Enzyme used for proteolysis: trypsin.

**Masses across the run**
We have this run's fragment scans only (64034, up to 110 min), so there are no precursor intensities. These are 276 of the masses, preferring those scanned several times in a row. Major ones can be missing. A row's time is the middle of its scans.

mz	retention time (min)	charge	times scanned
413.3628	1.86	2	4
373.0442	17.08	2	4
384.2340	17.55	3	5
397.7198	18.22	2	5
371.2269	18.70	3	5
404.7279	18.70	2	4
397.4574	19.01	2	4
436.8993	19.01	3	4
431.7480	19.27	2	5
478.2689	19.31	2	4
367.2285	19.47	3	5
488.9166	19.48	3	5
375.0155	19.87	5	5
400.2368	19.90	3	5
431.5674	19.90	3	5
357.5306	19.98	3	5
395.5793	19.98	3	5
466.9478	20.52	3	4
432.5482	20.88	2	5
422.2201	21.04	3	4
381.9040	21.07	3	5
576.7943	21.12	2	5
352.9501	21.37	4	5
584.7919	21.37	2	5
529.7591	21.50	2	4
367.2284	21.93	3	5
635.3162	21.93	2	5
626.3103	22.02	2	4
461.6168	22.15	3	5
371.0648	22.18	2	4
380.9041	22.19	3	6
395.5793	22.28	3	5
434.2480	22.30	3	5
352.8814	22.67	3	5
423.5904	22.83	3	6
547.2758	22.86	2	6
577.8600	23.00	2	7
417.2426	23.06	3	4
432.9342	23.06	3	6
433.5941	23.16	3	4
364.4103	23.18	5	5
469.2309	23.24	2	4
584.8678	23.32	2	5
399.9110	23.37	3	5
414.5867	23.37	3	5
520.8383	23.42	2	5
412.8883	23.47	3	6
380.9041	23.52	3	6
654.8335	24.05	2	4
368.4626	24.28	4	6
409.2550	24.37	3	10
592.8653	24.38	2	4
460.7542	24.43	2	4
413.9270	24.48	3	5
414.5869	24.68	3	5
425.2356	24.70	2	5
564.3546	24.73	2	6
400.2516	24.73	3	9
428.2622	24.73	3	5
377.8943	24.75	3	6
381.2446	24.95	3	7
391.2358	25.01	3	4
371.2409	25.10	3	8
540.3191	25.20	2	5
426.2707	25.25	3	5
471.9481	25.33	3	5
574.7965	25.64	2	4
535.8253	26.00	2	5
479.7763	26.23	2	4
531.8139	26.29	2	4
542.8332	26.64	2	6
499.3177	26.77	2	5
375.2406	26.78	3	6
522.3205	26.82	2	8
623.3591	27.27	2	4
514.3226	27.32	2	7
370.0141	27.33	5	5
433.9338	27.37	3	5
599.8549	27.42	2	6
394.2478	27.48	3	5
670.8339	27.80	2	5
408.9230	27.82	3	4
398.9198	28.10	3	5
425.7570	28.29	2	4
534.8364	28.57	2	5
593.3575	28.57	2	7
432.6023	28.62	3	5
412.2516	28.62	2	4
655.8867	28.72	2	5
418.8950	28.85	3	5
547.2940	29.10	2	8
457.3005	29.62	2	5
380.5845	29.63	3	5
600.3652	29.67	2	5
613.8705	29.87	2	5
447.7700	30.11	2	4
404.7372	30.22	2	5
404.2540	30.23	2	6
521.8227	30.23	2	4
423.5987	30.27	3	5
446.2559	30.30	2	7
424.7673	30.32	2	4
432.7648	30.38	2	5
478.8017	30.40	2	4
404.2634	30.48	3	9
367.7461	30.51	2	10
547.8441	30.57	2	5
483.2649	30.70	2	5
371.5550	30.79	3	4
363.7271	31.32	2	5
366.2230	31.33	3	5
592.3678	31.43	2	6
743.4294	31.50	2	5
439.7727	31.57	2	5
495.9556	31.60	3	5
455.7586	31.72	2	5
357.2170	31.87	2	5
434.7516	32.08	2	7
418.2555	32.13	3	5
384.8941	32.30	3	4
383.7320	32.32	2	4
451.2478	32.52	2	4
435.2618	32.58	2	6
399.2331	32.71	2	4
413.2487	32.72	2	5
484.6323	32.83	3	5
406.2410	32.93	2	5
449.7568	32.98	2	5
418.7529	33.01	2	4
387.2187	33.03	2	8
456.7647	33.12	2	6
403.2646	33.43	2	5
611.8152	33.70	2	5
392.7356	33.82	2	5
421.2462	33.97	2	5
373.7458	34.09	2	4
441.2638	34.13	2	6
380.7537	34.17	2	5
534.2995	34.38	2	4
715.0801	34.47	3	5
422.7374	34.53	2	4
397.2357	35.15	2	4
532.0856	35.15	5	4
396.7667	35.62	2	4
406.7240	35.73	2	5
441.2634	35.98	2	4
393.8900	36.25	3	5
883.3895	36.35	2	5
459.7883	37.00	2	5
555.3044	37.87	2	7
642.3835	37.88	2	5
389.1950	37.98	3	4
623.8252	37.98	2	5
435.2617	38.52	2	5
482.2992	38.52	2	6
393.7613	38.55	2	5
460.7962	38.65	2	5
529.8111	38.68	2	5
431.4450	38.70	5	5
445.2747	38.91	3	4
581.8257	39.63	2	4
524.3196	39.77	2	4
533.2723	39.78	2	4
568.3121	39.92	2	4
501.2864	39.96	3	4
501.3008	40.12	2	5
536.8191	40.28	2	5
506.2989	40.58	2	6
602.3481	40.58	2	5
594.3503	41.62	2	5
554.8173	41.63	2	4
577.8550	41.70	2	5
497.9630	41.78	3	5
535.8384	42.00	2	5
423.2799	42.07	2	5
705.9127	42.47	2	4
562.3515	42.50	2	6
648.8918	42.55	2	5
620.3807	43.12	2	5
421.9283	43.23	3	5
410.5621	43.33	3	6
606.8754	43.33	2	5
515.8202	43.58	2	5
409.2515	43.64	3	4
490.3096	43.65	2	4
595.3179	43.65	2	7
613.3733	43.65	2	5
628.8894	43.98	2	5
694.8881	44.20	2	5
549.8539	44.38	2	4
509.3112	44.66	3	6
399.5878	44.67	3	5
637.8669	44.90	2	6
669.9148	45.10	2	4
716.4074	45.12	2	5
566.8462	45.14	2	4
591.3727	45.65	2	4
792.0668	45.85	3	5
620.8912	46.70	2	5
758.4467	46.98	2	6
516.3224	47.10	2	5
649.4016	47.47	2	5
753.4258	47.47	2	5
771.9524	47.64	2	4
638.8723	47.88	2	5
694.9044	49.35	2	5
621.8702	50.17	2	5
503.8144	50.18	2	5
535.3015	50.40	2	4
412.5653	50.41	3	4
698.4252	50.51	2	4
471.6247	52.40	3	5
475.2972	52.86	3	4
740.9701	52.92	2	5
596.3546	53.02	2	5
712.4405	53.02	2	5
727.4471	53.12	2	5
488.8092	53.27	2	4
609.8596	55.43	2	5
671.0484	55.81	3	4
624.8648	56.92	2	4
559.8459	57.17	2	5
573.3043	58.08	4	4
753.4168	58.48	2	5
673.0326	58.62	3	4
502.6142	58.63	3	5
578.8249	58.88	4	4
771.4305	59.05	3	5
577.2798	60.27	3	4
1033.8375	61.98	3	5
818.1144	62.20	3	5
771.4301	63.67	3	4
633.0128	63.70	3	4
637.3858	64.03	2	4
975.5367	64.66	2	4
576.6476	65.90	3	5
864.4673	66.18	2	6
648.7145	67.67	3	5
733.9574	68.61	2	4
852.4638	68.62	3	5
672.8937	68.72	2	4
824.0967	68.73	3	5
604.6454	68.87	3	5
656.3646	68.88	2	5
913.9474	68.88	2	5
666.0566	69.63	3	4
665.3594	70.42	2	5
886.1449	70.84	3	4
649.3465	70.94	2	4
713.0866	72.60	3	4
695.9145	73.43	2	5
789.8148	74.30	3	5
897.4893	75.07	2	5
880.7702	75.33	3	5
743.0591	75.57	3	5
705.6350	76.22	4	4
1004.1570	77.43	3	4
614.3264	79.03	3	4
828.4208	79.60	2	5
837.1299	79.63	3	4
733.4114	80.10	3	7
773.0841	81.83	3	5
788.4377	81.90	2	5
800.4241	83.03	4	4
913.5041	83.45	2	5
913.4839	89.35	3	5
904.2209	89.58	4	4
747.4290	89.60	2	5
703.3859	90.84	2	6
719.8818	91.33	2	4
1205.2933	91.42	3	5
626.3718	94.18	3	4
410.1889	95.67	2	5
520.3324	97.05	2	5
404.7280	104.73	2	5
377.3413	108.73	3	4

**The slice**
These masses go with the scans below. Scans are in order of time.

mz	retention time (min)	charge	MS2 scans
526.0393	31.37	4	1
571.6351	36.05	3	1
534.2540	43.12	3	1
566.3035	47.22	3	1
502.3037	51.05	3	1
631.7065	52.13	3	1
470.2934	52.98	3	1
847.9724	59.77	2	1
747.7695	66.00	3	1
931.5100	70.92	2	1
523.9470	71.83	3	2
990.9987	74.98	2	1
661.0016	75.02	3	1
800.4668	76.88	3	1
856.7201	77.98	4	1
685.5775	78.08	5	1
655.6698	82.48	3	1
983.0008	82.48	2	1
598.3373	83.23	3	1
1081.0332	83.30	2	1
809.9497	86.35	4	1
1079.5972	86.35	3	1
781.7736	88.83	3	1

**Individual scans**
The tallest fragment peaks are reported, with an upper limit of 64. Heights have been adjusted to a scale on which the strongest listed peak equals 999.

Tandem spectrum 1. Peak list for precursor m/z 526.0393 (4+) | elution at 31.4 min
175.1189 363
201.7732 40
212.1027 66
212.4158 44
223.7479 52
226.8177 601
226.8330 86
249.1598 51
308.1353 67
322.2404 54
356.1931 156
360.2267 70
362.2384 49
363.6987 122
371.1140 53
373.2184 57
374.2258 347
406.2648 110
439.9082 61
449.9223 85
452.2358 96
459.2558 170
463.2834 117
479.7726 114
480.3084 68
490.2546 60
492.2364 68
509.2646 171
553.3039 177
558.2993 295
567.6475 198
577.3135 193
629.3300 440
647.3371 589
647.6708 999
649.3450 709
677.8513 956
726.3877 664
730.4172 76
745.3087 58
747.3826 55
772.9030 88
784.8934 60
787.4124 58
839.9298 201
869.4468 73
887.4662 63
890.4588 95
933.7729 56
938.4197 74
Matches:
1. (+304.21)-TGQRPGGFNRPAGGAPTR: 0.99
Identified fragments:
  175.1189 y1
  212.1027 int. PGG
  356.1931 y3-NH3
  363.6987 y8++
  373.2184 y3
  374.2258 b4++
  406.2648 b1
  452.2358 y14+++
  459.2558 b10+++
  463.2834 b2
  479.7726 b7++
  490.2546 y10-NH3++
  553.3039 b8++
  558.2993 y6
  629.3300 y7
  677.8513 y14++
  726.3877 y8
  730.4172 b4-NH3
  747.3826 y15-NH3++
  839.9298 y17-NH3++

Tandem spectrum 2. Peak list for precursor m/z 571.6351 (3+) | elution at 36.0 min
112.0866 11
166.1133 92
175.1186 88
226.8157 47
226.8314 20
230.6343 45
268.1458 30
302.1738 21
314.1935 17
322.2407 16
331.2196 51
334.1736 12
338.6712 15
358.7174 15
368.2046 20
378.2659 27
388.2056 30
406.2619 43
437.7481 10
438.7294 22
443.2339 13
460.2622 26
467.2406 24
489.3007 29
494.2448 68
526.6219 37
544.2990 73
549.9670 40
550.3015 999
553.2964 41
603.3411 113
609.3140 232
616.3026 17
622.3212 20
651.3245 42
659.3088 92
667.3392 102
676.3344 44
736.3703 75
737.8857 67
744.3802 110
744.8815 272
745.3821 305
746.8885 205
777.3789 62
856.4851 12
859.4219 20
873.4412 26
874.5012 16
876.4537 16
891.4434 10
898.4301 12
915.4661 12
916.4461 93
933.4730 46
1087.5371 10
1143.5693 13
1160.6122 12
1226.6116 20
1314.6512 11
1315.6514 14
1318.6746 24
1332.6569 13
Matches:
1. (+304.21)-TM(+15.99)NLGTVSEERR: 0.99
Identified fragments:
  112.0866 Imm-R-NH3
  166.1133 y2++
  175.1186 y1
  230.6343 y3++
  314.1935 y2-NH3
  331.2196 y2
  338.6712 y5++
  378.2659 a1
  388.2056 y6++
  406.2619 b1
  438.7294 y7++
  443.2339 y3-NH3
  460.2622 y3
  467.2406 y8++
  489.3007 b2-CH4SO
  550.3015 precursor-CH4SO+++
  553.2964 b2
  603.3411 b3-CH4SO
  659.3088 y5-NH3
  667.3392 b3
  676.3344 y5
  859.4219 y7-NH3
  876.4537 y7
  915.4661 y8-H2O
  916.4461 y8-NH3
  933.4730 y8
  1143.5693 y10-NH3
  1318.6746 b10-CH4SO

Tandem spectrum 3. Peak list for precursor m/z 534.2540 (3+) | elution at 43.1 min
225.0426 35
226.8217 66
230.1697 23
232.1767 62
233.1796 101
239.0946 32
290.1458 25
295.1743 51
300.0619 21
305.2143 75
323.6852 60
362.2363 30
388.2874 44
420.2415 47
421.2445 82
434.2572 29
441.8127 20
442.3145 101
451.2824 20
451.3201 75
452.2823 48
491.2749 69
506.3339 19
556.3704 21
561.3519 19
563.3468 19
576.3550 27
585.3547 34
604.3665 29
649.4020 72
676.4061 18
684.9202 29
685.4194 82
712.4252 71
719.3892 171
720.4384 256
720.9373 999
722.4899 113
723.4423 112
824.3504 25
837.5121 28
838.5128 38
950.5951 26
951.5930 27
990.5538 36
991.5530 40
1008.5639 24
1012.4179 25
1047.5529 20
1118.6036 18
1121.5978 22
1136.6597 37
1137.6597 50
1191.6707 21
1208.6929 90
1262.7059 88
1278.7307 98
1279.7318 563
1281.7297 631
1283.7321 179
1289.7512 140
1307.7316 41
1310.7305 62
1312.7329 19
Matches:
1. (+304.21)-FHGMYQQDDR: 0.90
Identified fragments:
  290.1458 y2
  295.1743 b2++
  305.2143 cleaved tag
  323.6852 b3++
  452.2823 b1
  561.3519 a2
  824.3504 y6
  1012.4179 y8

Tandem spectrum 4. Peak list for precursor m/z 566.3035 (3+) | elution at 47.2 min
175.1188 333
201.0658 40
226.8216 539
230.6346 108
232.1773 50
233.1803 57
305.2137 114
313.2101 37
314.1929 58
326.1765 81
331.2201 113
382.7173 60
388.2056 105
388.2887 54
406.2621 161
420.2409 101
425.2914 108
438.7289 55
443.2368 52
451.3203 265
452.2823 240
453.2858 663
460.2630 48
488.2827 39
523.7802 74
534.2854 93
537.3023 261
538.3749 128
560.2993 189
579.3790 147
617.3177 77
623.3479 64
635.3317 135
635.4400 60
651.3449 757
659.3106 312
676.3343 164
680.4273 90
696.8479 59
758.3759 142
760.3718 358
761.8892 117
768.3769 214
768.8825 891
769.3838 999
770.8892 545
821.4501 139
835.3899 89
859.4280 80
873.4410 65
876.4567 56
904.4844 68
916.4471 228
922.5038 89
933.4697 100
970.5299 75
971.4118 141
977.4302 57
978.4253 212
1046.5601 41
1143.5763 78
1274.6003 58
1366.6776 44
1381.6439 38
Against scan 2, this peptide measures about 15.99 Da lighter. The peaks in common include that scan's y2, y3, y3++, y5, y6++, y7, y7++ and y8. Shifted by that mass: scan 2's b2 to 537.3023, b3 to 651.3449.
Matches:
1. (+304.21)-TMNLGTVSEERR: 0.99
Identified fragments:
  175.1188 y1
  230.6346 y3++
  305.2137 cleaved tag
  313.2101 y2-H2O
  314.1929 y2-NH3
  331.2201 y2
  388.2056 y6++
  406.2621 b1
  438.7289 y7++
  443.2368 y3-NH3
  460.2630 y3
  523.7802 y9++
  537.3023 b2
  560.2993 precursor-H2O+++
  623.3479 a3
  651.3449 b3
  659.3106 y5-NH3
  676.3343 y5
  758.3759 y6-NH3
  761.8892 b11++
  821.4501 b5
  859.4280 y7-NH3
  876.4567 y7
  904.4844 b6-H2O
  916.4471 y8-NH3
  922.5038 b6
  933.4697 y8
  1046.5601 y9
  1143.5763 y10-NH3
  1274.6003 y11-NH3
  1366.6776 b10

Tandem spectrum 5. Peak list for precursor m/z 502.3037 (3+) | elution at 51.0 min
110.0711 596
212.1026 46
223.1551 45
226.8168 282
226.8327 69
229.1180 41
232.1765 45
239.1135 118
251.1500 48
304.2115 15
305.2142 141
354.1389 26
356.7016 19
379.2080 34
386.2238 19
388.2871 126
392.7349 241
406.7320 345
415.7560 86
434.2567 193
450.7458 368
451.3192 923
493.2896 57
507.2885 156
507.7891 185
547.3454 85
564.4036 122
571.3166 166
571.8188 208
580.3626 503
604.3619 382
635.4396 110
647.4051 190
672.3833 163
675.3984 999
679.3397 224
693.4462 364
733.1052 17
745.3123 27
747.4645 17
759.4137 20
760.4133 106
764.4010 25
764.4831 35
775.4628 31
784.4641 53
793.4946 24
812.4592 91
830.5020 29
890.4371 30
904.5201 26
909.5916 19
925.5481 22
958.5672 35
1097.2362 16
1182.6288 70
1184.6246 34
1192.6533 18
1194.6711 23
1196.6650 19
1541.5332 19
Matches:
1. (+304.21)-Q(+0.98)LGAHLEK(+304.21): 0.99
Identified fragments:
  110.0711 Imm-H
  223.1551 int. HL-CO
  251.1500 int. HL
  305.2142 cleaved tag
  379.2080 int. LGAH
  406.7320 b5++
  415.7560 y4++
  434.2567 b1
  451.3192 y1
  547.3454 b2
  580.3626 y2
  604.3619 b3
  647.4051 a4
  675.3984 b4
  693.4462 y3
  784.4641 a5
  812.4592 b5
  830.5020 y4
  925.5481 b6
  958.5672 y6

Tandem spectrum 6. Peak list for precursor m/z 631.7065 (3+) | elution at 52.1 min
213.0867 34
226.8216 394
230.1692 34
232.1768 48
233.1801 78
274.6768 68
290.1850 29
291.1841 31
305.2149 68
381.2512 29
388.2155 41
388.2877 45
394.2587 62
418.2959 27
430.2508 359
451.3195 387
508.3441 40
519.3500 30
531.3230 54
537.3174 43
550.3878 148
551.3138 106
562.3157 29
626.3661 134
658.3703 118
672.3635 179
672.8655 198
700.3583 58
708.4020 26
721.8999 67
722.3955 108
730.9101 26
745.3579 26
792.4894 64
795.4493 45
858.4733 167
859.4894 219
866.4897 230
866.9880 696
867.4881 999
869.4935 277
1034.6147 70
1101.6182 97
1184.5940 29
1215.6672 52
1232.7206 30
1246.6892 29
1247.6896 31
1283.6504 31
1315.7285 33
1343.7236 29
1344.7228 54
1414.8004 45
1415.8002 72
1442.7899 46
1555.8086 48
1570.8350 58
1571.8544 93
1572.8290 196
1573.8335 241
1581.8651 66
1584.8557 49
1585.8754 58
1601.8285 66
Matches:
1. (+304.21)-SRVPDLENQVK(+304.21): 0.99
Identified fragments:
  274.6768 b2++
  305.2149 cleaved tag
  430.2508 b5++
  451.3195 y1
  531.3230 b2-NH3
  550.3878 y2
  551.3138 b7++
  672.3635 b9++
  672.8655 b9++ 13C
  721.8999 b10++
  722.3955 b10++ 13C
  792.4894 y4
  859.4894 b5
  1034.6147 y6
  1101.6182 b7
  1215.6672 b8
  1246.6892 y8
  1247.6896 y8 13C
  1315.7285 a9
  1343.7236 b9
  1414.8004 a10
  1415.8002 a10 13C
  1442.7899 b10

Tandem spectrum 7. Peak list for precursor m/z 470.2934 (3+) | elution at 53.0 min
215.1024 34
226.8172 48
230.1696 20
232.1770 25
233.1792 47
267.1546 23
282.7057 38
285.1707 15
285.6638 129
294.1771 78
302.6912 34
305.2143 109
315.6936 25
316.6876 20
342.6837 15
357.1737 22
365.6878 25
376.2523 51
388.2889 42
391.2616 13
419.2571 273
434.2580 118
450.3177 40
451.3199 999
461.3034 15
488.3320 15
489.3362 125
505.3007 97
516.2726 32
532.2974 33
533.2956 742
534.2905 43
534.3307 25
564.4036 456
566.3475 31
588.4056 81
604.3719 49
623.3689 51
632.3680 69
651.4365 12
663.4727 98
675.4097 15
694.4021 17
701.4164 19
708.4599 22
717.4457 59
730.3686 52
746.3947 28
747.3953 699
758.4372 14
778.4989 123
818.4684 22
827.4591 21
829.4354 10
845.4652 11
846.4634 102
Matches:
1. (+304.21)-EVPAGSLK(+304.21): 0.95
Identified fragments:
  282.7057 y2++
  305.2143 cleaved tag
  434.2580 b1
  451.3199 y1
  564.4036 y2
  651.4365 y3
  701.4164 b4
  708.4599 y4
  758.4372 b5
  827.4591 b6-H2O
  845.4652 b6

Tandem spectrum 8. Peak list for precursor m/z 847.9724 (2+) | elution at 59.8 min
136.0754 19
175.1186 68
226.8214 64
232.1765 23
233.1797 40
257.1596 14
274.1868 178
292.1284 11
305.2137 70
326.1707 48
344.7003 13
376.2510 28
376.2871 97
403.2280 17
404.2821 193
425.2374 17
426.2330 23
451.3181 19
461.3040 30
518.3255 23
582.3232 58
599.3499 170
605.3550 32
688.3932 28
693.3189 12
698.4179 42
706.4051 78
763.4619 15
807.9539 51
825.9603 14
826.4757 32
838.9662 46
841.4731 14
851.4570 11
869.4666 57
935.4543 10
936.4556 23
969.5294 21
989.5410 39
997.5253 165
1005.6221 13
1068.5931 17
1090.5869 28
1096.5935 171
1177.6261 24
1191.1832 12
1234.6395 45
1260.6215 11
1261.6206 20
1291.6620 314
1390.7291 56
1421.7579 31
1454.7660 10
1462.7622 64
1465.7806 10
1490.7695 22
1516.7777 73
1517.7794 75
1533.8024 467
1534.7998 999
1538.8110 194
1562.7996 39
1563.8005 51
Matches:
1. (+304.21)-VGGSTYQVPVEVR: 0.99
Identified fragments:
  136.0754 Imm-Y
  175.1186 y1
  257.1596 y2-NH3
  274.1868 y2
  292.1284 int. YQ
  305.2137 cleaved tag
  326.1707 int. PVE
  376.2871 a1
  403.2280 y3
  404.2821 b1
  425.2374 int. VPVE
  461.3040 b2
  518.3255 b3
  582.3232 y5-NH3
  599.3499 y5
  605.3550 b4
  688.3932 b5-H2O
  698.4179 y6
  706.4051 b5
  826.4757 y7
  838.9662 precursor-H2O++
  841.4731 a6
  851.4570 b6-H2O
  869.4666 b6
  969.5294 a7
  989.5410 y8
  997.5253 b7
  1068.5931 a8
  1090.5869 y9
  1096.5935 b8
  1177.6261 y10
  1234.6395 y11
  1291.6620 y12
  1421.7579 b11

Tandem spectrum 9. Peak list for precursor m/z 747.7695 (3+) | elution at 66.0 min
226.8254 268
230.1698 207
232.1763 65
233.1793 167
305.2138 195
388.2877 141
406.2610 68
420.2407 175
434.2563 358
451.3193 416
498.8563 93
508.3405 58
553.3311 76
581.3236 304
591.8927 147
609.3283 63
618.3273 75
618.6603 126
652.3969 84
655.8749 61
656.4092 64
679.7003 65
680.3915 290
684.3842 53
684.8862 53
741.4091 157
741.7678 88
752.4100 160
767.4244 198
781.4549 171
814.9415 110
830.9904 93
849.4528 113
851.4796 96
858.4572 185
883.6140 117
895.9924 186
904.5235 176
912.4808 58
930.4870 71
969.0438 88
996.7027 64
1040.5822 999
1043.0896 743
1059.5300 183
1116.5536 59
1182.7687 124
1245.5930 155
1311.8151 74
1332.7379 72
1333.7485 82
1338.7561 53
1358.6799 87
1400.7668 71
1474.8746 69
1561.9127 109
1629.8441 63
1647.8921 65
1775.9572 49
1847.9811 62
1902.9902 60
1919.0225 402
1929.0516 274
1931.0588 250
Matches:
1. (+304.21)-EFVSYEGELK(+304.21)K(+304.21): 0.99
Identified fragments:
  305.2138 cleaved tag
  406.2610 a1
  434.2563 b1
  451.3193 y1
  498.8563 y3++
  553.3311 a2
  581.3236 b2
  591.8927 y5++
  652.3969 a3
  656.4092 y6++
  680.3915 b3
  741.7678 precursor-H2O+++
  767.4244 b4
  781.4549 y8++
  830.9904 y9++
  883.6140 y2
  895.9924 b10++
  904.5235 y10++
  912.4808 b5-H2O
  930.4870 b5
  996.7027 y3
  1059.5300 b6
  1116.5536 b7
  1182.7687 y5
  1245.5930 b8
  1311.8151 y6
  1358.6799 b9
  1474.8746 y7
  1561.9127 y8

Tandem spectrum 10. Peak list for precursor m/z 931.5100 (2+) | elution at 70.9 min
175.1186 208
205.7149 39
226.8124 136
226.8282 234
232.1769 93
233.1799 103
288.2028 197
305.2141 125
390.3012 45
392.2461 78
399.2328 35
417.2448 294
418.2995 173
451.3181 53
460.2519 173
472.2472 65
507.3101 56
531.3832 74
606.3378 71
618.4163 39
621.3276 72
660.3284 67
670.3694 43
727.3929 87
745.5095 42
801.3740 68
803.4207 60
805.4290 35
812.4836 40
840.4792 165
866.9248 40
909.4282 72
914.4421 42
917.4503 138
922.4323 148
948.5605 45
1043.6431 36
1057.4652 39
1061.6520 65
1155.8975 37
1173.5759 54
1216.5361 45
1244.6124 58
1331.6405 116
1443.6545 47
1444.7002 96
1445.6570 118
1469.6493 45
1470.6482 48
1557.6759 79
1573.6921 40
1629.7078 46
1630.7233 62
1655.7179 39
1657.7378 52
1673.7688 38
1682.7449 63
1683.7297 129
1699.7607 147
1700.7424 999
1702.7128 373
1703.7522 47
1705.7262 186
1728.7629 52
Matches:
1. (+304.21)-LISAGTTLPEDVADR: 0.99
Identified fragments:
  175.1186 y1
  305.2141 cleaved tag
  390.3012 a1
  418.2995 b1
  460.2519 y4
  531.3832 b2
  618.4163 b3
  801.3740 y7
  948.5605 b7
  1043.6431 b8-H2O
  1061.6520 b8
  1173.5759 y11
  1244.6124 y12
  1331.6405 y13

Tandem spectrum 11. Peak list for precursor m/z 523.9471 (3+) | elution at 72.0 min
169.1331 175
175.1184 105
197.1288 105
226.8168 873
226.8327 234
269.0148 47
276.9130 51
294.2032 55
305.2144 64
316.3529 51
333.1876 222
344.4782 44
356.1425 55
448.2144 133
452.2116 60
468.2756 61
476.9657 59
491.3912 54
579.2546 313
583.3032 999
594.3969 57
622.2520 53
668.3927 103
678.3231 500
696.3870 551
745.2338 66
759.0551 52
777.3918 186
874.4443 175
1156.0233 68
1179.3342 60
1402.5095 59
Matches:
1. (+304.21)-YDIPVVMDSAR: 0.99
Identified fragments:
  169.1331 int. PV-CO
  175.1184 y1
  197.1288 int. PV
  305.2144 cleaved tag
  333.1876 y3
  448.2144 y4
  468.2756 b1
  579.2546 y5
  583.3032 b2
  668.3927 a3
  678.3231 y6
  696.3870 b3
  777.3918 y7
  874.4443 y8

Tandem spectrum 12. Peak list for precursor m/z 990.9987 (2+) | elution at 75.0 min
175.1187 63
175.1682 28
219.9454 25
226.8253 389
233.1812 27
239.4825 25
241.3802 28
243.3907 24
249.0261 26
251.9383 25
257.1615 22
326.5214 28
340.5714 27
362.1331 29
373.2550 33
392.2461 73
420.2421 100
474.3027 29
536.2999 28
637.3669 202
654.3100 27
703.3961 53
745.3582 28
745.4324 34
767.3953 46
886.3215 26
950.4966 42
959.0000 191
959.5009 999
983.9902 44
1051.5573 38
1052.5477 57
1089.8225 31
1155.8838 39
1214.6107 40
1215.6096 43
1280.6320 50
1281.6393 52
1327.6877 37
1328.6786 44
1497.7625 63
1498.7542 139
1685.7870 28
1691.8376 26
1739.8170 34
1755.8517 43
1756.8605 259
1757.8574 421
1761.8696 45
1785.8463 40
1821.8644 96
Matches:
1. (+304.21)-DM(+15.99)SLYGLEDYTVVR: 0.99
Identified fragments:
  175.1187 y1
  257.1615 y2-NH3
  373.2550 y3
  392.2461 a1
  420.2421 b1
  474.3027 y4
  637.3669 y5
  654.3100 b3
  703.3961 b4-CH4SO
  767.3953 b4
  959.0000 precursor-CH4SO++
  1051.5573 y9
  1214.6107 y10
  1215.6096 y10 13C
  1280.6320 b9-CH4SO
  1281.6393 b9-CH4SO 13C
  1327.6877 y11
  1497.7625 y13-CH4SO

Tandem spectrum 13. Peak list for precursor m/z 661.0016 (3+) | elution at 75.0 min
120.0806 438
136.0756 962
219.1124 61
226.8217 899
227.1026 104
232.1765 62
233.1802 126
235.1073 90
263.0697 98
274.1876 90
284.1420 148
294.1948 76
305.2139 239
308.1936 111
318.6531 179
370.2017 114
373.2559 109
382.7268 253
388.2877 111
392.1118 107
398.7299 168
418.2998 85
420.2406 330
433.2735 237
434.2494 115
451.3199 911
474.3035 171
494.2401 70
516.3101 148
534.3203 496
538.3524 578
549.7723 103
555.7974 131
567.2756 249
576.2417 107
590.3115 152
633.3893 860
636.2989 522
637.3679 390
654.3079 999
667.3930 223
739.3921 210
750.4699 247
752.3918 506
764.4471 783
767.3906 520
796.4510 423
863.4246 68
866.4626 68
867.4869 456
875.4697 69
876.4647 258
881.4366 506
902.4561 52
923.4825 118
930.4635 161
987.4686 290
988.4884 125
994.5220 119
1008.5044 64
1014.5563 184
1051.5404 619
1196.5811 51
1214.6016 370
The same neutral mass as scan 12, at another charge and at about the same time. Recurring here: that scan's b1, b3, b4, y3, y4, y5, y9 and y10.
Matches:
1. (+304.21)-DM(+15.99)SLYGLEDYTVVR: 0.99
Identified fragments:
  136.0756 Imm-Y
  274.1876 y2
  305.2139 cleaved tag
  373.2559 y3
  420.2406 b1
  474.3035 y4
  567.2756 b2
  590.3115 b3-CH4SO
  636.2989 b3-H2O
  637.3679 y5
  654.3079 b3
  739.3921 a4
  752.3918 y6
  767.3906 b4
  863.4246 y7-H2O
  866.4626 b5-CH4SO
  881.4366 y7
  902.4561 a5
  923.4825 b6-CH4SO
  930.4635 b5
  987.4686 b6
  994.5220 y8
  1051.5404 y9
  1196.5811 y10-H2O
  1214.6016 y10
Apparently also in the isolation window: (+304.21)-QTVYAFLGDGEM(+15.99)DEPESK(+304.21), charge 4, m/z 660.83; its peaks: y1 451.3199, b2 534.3203, y2 538.3524, b3 633.3893, y3 667.3930, y4 764.4471, b4 796.4510, b5 867.4869, b6 1014.5563

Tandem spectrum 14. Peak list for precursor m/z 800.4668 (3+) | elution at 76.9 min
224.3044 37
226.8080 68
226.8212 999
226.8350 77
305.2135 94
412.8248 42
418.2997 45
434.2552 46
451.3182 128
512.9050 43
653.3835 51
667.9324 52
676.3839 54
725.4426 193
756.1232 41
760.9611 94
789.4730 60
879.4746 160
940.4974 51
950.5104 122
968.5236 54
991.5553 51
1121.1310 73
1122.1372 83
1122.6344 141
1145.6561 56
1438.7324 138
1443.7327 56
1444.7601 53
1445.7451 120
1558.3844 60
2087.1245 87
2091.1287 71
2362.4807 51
Matches:
1. (+304.21)-LEEILK(+304.21)DAPESDK(+304.21): 0.99
Identified fragments:
  305.2135 cleaved tag
  418.2997 b1
  451.3182 y1
  653.3835 y3
  667.9324 b6++
  676.3839 b3
  725.4426 b7++
  760.9611 b8++
  789.4730 b4
  879.4746 y5
  950.5104 y6
  991.5553 y12++

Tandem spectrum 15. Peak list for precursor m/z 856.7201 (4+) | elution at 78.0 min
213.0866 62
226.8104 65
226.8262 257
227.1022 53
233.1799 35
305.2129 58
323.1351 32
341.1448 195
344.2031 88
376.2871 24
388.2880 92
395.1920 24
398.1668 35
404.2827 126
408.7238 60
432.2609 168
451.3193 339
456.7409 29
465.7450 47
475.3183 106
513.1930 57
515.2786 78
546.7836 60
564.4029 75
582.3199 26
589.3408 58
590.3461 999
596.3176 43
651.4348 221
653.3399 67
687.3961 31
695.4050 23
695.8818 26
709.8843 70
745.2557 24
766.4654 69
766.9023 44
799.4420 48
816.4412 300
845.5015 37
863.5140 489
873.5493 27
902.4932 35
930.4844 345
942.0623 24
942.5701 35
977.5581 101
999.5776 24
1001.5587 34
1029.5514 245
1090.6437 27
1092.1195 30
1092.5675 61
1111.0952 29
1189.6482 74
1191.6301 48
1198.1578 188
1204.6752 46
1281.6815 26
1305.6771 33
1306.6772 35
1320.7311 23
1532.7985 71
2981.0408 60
Matches:
1. (+304.21)-VADPENVPDGQDFK(+304.21)VNLNPDSLK(+304.21): 0.99
Identified fragments:
  213.0866 int. DP
  227.1022 int. PE
  305.2129 cleaved tag
  323.1351 int. PEN-H2O
  341.1448 int. PEN
  376.2871 a1
  398.1668 int. PDGQ
  404.2827 b1
  432.2609 y5++
  451.3193 y1
  475.3183 b2
  513.1930 int. PDGQD
  564.4029 y2
  590.3461 b3
  651.4348 y3
  687.3961 b4
  695.4050 int. DFK(+304.21)
  766.4654 y4
  816.4412 b5
  845.5015 y5-H2O
  863.5140 y5
  902.4932 a6
  930.4844 b6
  942.0623 y11++
  942.5701 y11++ 13C
  977.5581 y6
  999.5776 y12++
  1001.5587 a7
  1029.5514 b7
  1090.6437 y7
  1092.1195 y14++
  1189.6482 y16-NH3++
  1198.1578 y16++
  1204.6752 y8

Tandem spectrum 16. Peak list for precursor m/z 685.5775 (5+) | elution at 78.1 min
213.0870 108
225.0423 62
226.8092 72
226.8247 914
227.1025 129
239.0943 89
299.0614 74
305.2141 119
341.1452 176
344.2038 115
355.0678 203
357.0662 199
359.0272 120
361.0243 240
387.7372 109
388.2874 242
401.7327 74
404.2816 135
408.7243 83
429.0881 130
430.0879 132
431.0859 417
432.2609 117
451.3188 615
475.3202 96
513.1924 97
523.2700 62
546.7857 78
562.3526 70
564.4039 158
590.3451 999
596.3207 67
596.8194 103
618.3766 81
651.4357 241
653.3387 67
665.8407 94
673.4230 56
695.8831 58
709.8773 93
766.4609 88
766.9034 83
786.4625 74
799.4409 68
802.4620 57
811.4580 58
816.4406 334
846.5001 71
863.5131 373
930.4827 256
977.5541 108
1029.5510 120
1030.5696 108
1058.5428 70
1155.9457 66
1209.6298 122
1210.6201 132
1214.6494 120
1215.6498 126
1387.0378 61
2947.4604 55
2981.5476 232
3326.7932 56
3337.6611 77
Same neutral mass as scan 15, in a different charge state and at about the same time. The peaks in common include scan 15's b7, y1, y2, y3, y4, y5, y5++ and y6.
Matches:
1. (+304.21)-VADPENVPDGQDFK(+304.21)VNLNPDSLK(+304.21): 0.99
Identified fragments:
  305.2141 cleaved tag
  341.1452 int. PEN
  404.2816 b1
  432.2609 y5++
  451.3188 y1
  475.3202 b2
  513.1924 int. PDGQD
  562.3526 a3
  564.4039 y2
  590.3451 b3
  651.4357 y3
  766.4609 y4
  816.4406 b5
  863.5131 y5
  930.4827 b6
  977.5541 y6
  1029.5510 b7
  1215.6498 b17-NH3++

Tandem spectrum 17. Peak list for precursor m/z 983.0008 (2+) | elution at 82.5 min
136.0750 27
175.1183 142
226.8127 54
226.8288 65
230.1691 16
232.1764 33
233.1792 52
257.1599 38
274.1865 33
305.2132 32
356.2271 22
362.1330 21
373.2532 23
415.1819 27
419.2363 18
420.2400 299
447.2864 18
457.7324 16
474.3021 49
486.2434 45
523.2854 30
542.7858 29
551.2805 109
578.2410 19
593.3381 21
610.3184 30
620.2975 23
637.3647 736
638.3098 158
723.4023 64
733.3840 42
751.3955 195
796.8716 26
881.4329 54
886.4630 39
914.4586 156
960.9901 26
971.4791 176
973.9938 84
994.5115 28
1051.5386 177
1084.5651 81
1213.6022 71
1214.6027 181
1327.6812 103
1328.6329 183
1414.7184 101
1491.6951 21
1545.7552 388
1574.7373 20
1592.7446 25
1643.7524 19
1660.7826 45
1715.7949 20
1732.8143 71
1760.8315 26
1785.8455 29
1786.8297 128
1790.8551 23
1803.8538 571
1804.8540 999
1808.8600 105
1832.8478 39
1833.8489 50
Against scan 12, the neutral mass is about 16.00 Da lighter. Shared peaks include scan 12's b1, y1, y3, y4, y5, y9, y10 and y11. Moved by the same mass: scan 12's b3 to 638.3098, b4 to 751.3955.
Matches:
1. (+304.21)-DMSLYGLEDYTVVR: 0.99
Identified fragments:
  136.0750 Imm-Y
  175.1183 y1
  257.1599 y2-NH3
  274.1865 y2
  305.2132 cleaved tag
  356.2271 y3-NH3
  373.2532 y3
  415.1819 int. GLED
  420.2400 b1
  474.3021 y4
  523.2854 a2
  551.2805 b2
  610.3184 a3
  620.2975 b3-H2O
  637.3647 y5
  638.3098 b3
  723.4023 a4
  733.3840 b4-H2O
  751.3955 b4
  881.4329 y7
  886.4630 a5
  914.4586 b5
  971.4791 b6
  973.9938 precursor-H2O++
  994.5115 y8
  1051.5386 y9
  1084.5651 b7
  1213.6022 b8
  1214.6027 y10
  1327.6812 y11
  1328.6329 b9
  1414.7184 y12
  1491.6951 b10
  1545.7552 y13
  1574.7373 b11-H2O
  1592.7446 b11

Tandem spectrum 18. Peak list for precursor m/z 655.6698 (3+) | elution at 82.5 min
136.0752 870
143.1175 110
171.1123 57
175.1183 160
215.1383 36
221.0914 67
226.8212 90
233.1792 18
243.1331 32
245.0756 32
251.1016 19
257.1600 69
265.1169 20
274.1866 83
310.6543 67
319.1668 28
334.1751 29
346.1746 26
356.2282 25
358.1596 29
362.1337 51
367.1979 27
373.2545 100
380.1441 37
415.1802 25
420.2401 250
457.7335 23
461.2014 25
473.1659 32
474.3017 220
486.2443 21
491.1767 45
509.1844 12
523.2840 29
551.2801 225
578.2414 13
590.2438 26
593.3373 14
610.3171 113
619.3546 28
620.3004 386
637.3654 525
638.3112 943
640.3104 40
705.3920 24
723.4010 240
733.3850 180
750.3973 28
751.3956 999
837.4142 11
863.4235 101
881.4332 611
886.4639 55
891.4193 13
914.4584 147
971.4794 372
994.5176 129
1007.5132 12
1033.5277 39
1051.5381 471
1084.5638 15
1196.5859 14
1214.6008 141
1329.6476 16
The same neutral mass as scan 17, in a different charge state and at about the same time. The peaks in common include that scan's y2, y3, y4, y5, y7, y8, y9 and y10.
Matches:
1. (+304.21)-DMSLYGLEDYTVVR: 0.99
Identified fragments:
  136.0752 Imm-Y
  143.1175 int. GL-CO
  171.1123 int. GL
  175.1183 y1
  215.1383 int. LE-CO
  221.0914 int. YG
  243.1331 int. LE
  245.0756 int. ED
  257.1600 y2-NH3
  265.1169 int. YT
  274.1866 y2
  334.1751 int. LYG
  356.2282 y3-NH3
  358.1596 int. LED
  362.1337 int. DYT-H2O
  373.2545 y3
  380.1441 int. DYT
  415.1802 int. GLED
  420.2401 b1
  474.3017 y4
  509.1844 int. EDYT
  523.2840 a2
  551.2801 b2
  610.3171 a3
  619.3546 y5-H2O
  620.3004 b3-H2O
  637.3654 y5
  638.3112 b3
  723.4010 a4
  733.3850 b4-H2O
  751.3956 b4
  863.4235 y7-H2O
  881.4332 y7
  886.4639 a5
  914.4584 b5
  971.4794 b6
  994.5176 y8
  1033.5277 y9-H2O
  1051.5381 y9
  1084.5638 b7
  1196.5859 y10-H2O
  1214.6008 y10

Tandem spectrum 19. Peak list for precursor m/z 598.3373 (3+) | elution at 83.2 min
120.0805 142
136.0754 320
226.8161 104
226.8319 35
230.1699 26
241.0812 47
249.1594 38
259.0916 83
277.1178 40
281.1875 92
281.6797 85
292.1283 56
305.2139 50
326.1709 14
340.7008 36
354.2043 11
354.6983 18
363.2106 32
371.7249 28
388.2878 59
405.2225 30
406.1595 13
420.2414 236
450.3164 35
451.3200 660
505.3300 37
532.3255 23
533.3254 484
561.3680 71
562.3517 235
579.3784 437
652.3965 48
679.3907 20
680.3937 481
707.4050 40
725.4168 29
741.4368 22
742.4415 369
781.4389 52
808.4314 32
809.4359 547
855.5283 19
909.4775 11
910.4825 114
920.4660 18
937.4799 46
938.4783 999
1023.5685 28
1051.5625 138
Matches:
1. (+304.21)-DIFEEIYQK(+304.21): 0.99
Identified fragments:
  120.0805 Imm-F
  136.0754 Imm-Y
  241.0812 int. EE-H2O
  259.0916 int. EE
  277.1178 int. FE
  281.6797 y2-NH3++
  292.1283 int. YQ
  305.2139 cleaved tag
  363.2106 y3-NH3++
  371.7249 y3++
  406.1595 int. FEE
  420.2414 b1
  451.3200 y1
  505.3300 a2
  533.3254 b2
  561.3680 y2-H2O
  562.3517 y2-NH3
  579.3784 y2
  652.3965 a3
  680.3937 b3
  725.4168 y3-NH3
  742.4415 y3
  781.4389 a4
  809.4359 b4
  855.5283 y4
  910.4825 a5
  920.4660 b5-H2O
  938.4783 b5
  1023.5685 a6
  1051.5625 b6

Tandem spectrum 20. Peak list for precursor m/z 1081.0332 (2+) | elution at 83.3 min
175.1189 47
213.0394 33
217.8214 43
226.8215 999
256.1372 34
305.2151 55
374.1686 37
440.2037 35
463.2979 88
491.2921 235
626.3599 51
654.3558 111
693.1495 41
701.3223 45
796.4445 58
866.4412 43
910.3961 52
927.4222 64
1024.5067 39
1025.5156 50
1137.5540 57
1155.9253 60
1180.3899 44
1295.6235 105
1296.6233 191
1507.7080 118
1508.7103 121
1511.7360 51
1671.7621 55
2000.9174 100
Matches:
1. (+304.21)-WYPDGTPLPEFYSER: 0.99
Identified fragments:
  175.1189 y1
  305.2151 cleaved tag
  374.1686 y3-NH3
  463.2979 a1
  491.2921 b1
  626.3599 a2
  654.3558 b2
  701.3223 y5
  866.4412 b4
  910.3961 y7-NH3
  927.4222 y7
  1024.5067 b6
  1137.5540 y9
  1295.6235 y11
  1507.7080 y13
  1508.7103 y13 13C

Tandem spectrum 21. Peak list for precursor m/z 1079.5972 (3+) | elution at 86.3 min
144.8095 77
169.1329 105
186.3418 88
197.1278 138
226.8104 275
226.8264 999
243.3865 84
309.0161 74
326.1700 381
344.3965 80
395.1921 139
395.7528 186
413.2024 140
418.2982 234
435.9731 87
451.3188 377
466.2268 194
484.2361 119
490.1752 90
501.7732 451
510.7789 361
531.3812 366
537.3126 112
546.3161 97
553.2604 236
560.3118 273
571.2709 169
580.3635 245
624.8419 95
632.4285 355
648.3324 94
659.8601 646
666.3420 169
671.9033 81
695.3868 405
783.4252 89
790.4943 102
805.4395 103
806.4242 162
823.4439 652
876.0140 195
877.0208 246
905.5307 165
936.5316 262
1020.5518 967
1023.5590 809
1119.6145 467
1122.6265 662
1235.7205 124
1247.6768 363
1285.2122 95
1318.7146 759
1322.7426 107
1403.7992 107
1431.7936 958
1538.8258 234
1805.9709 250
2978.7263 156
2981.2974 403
Matches:
1. (+304.21)-LLTGTDDVQAIPVESASIVSLQDEK(+304.21): 0.99
Identified fragments:
  169.1329 int. PV-CO
  197.1278 int. PV
  326.1700 int. PVE
  413.2024 int. PVES
  418.2982 b1
  451.3188 y1
  484.2361 int. PVESA
  531.3812 b2
  571.2709 int. PVESAS
  580.3635 y2
  632.4285 b3
  695.3868 y3
  790.4943 b5
  805.4395 y12++
  806.4242 y4-NH3
  823.4439 y4
  905.5307 b6
  936.5316 y5
  1020.5518 b7
  1023.5590 y6
  1119.6145 b8
  1122.6265 y7
  1235.7205 y8
  1247.6768 b9
  1318.7146 b10
  1322.7426 y9
  1403.7992 a11
  1431.7936 b11
  1805.9709 y14

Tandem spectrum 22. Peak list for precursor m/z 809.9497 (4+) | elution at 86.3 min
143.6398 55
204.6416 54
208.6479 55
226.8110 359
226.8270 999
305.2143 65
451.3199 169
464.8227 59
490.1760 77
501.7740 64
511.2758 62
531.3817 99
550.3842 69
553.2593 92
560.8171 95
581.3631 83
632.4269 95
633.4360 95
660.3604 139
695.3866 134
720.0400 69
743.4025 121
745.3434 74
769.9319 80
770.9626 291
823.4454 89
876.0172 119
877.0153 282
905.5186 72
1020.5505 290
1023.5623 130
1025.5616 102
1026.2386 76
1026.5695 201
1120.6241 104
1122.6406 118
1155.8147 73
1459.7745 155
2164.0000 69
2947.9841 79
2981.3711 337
Same neutral mass as scan 21, in a different charge state and at about the same time. The peaks in common include scan 21's b3, b6, b7, y1, y3, y4, y6 and y7.
Matches:
1. (+304.21)-LLTGTDDVQAIPVESASIVSLQDEK(+304.21): 0.90
Identified fragments:
  305.2143 cleaved tag
  451.3199 y1
  531.3817 b2
  632.4269 b3
  695.3866 y3
  823.4454 y4
  905.5186 b6
  1020.5505 b7
  1023.5623 y6
  1122.6406 y7

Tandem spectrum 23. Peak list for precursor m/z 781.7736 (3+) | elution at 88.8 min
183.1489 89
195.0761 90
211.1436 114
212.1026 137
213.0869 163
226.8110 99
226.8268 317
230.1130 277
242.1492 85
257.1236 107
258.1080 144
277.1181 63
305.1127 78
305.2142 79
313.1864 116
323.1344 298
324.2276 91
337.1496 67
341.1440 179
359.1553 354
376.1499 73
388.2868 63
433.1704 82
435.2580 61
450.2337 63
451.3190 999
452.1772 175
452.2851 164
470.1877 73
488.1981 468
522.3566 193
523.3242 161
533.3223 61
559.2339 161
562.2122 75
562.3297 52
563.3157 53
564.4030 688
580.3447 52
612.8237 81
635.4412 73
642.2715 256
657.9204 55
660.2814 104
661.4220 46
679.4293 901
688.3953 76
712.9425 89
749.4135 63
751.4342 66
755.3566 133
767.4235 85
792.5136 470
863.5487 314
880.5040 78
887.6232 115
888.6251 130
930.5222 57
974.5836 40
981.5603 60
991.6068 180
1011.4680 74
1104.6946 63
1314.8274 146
Matches:
1. (+42.01)-STQEATLQQPLLQAIDLK(+304.21): 0.99
Identified fragments:
  183.1489 int. PL-CO
  211.1436 int. PL
  212.1026 int. TQ-H2O
  213.0869 b2-H2O
  230.1130 int. TQ
  242.1492 int. LQ
  257.1236 int. QQ
  258.1080 int. QE
  305.2142 cleaved tag
  313.1864 int. LQA
  324.2276 int. PLL
  341.1440 b3-H2O
  359.1553 b3
  451.3190 y1
  452.2851 int. QPLL
  470.1877 b4-H2O
  488.1981 b4
  523.3242 int. PLLQA
  559.2339 b5
  564.4030 y2
  642.2715 b6-H2O
  657.9204 y9++
  660.2814 b6
  661.4220 y3-H2O
  679.4293 y3
  712.9425 y10-H2O++
  755.3566 b7-H2O
  792.5136 y4
  863.5487 y5
  974.5836 y6-NH3
  991.6068 y6
  1011.4680 b9-H2O
  1104.6946 y7
  1314.8274 y9

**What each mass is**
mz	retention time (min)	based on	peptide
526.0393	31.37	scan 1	(+304.21)-TGQRPGGFNRPAGGAPTR
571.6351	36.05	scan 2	(+304.21)-TM(+15.99)NLGTVSEERR
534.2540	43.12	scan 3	(+304.21)-FHGMYQQDDR
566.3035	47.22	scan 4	(+304.21)-TMNLGTVSEERR
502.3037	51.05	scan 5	(+304.21)-Q(+0.98)LGAHLEK(+304.21)
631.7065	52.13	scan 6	(+304.21)-SRVPDLENQVK(+304.21)
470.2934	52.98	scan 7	(+304.21)-EVPAGSLK(+304.21)
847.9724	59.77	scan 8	(+304.21)-VGGSTYQVPVEVR
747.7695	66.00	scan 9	(+304.21)-EFVSYEGELK(+304.21)K(+304.21)
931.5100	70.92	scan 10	(+304.21)-LISAGTTLPEDVADR
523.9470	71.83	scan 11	(+304.21)-YDIPVVMDSAR
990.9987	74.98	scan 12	(+304.21)-DM(+15.99)SLYGLEDYTVVR
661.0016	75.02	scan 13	(+304.21)-DM(+15.99)SLYGLEDYTVVR
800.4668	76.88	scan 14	(+304.21)-LEEILK(+304.21)DAPESDK(+304.21)
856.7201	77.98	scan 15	(+304.21)-VADPENVPDGQDFK(+304.21)VNLNPDSLK(+304.21)
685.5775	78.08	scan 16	(+304.21)-VADPENVPDGQDFK(+304.21)VNLNPDSLK(+304.21)
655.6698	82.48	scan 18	(+304.21)-DMSLYGLEDYTVVR
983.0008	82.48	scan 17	(+304.21)-DMSLYGLEDYTVVR
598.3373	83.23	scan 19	(+304.21)-DIFEEIYQK(+304.21)
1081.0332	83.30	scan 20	(+304.21)-WYPDGTPLPEFYSER
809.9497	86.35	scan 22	(+304.21)-LLTGTDDVQAIPVESASIVSLQDEK(+304.21)
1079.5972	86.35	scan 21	(+304.21)-LLTGTDDVQAIPVESASIVSLQDEK(+304.21)
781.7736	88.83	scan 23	(+42.01)-STQEATLQQPLLQAIDLK(+304.21)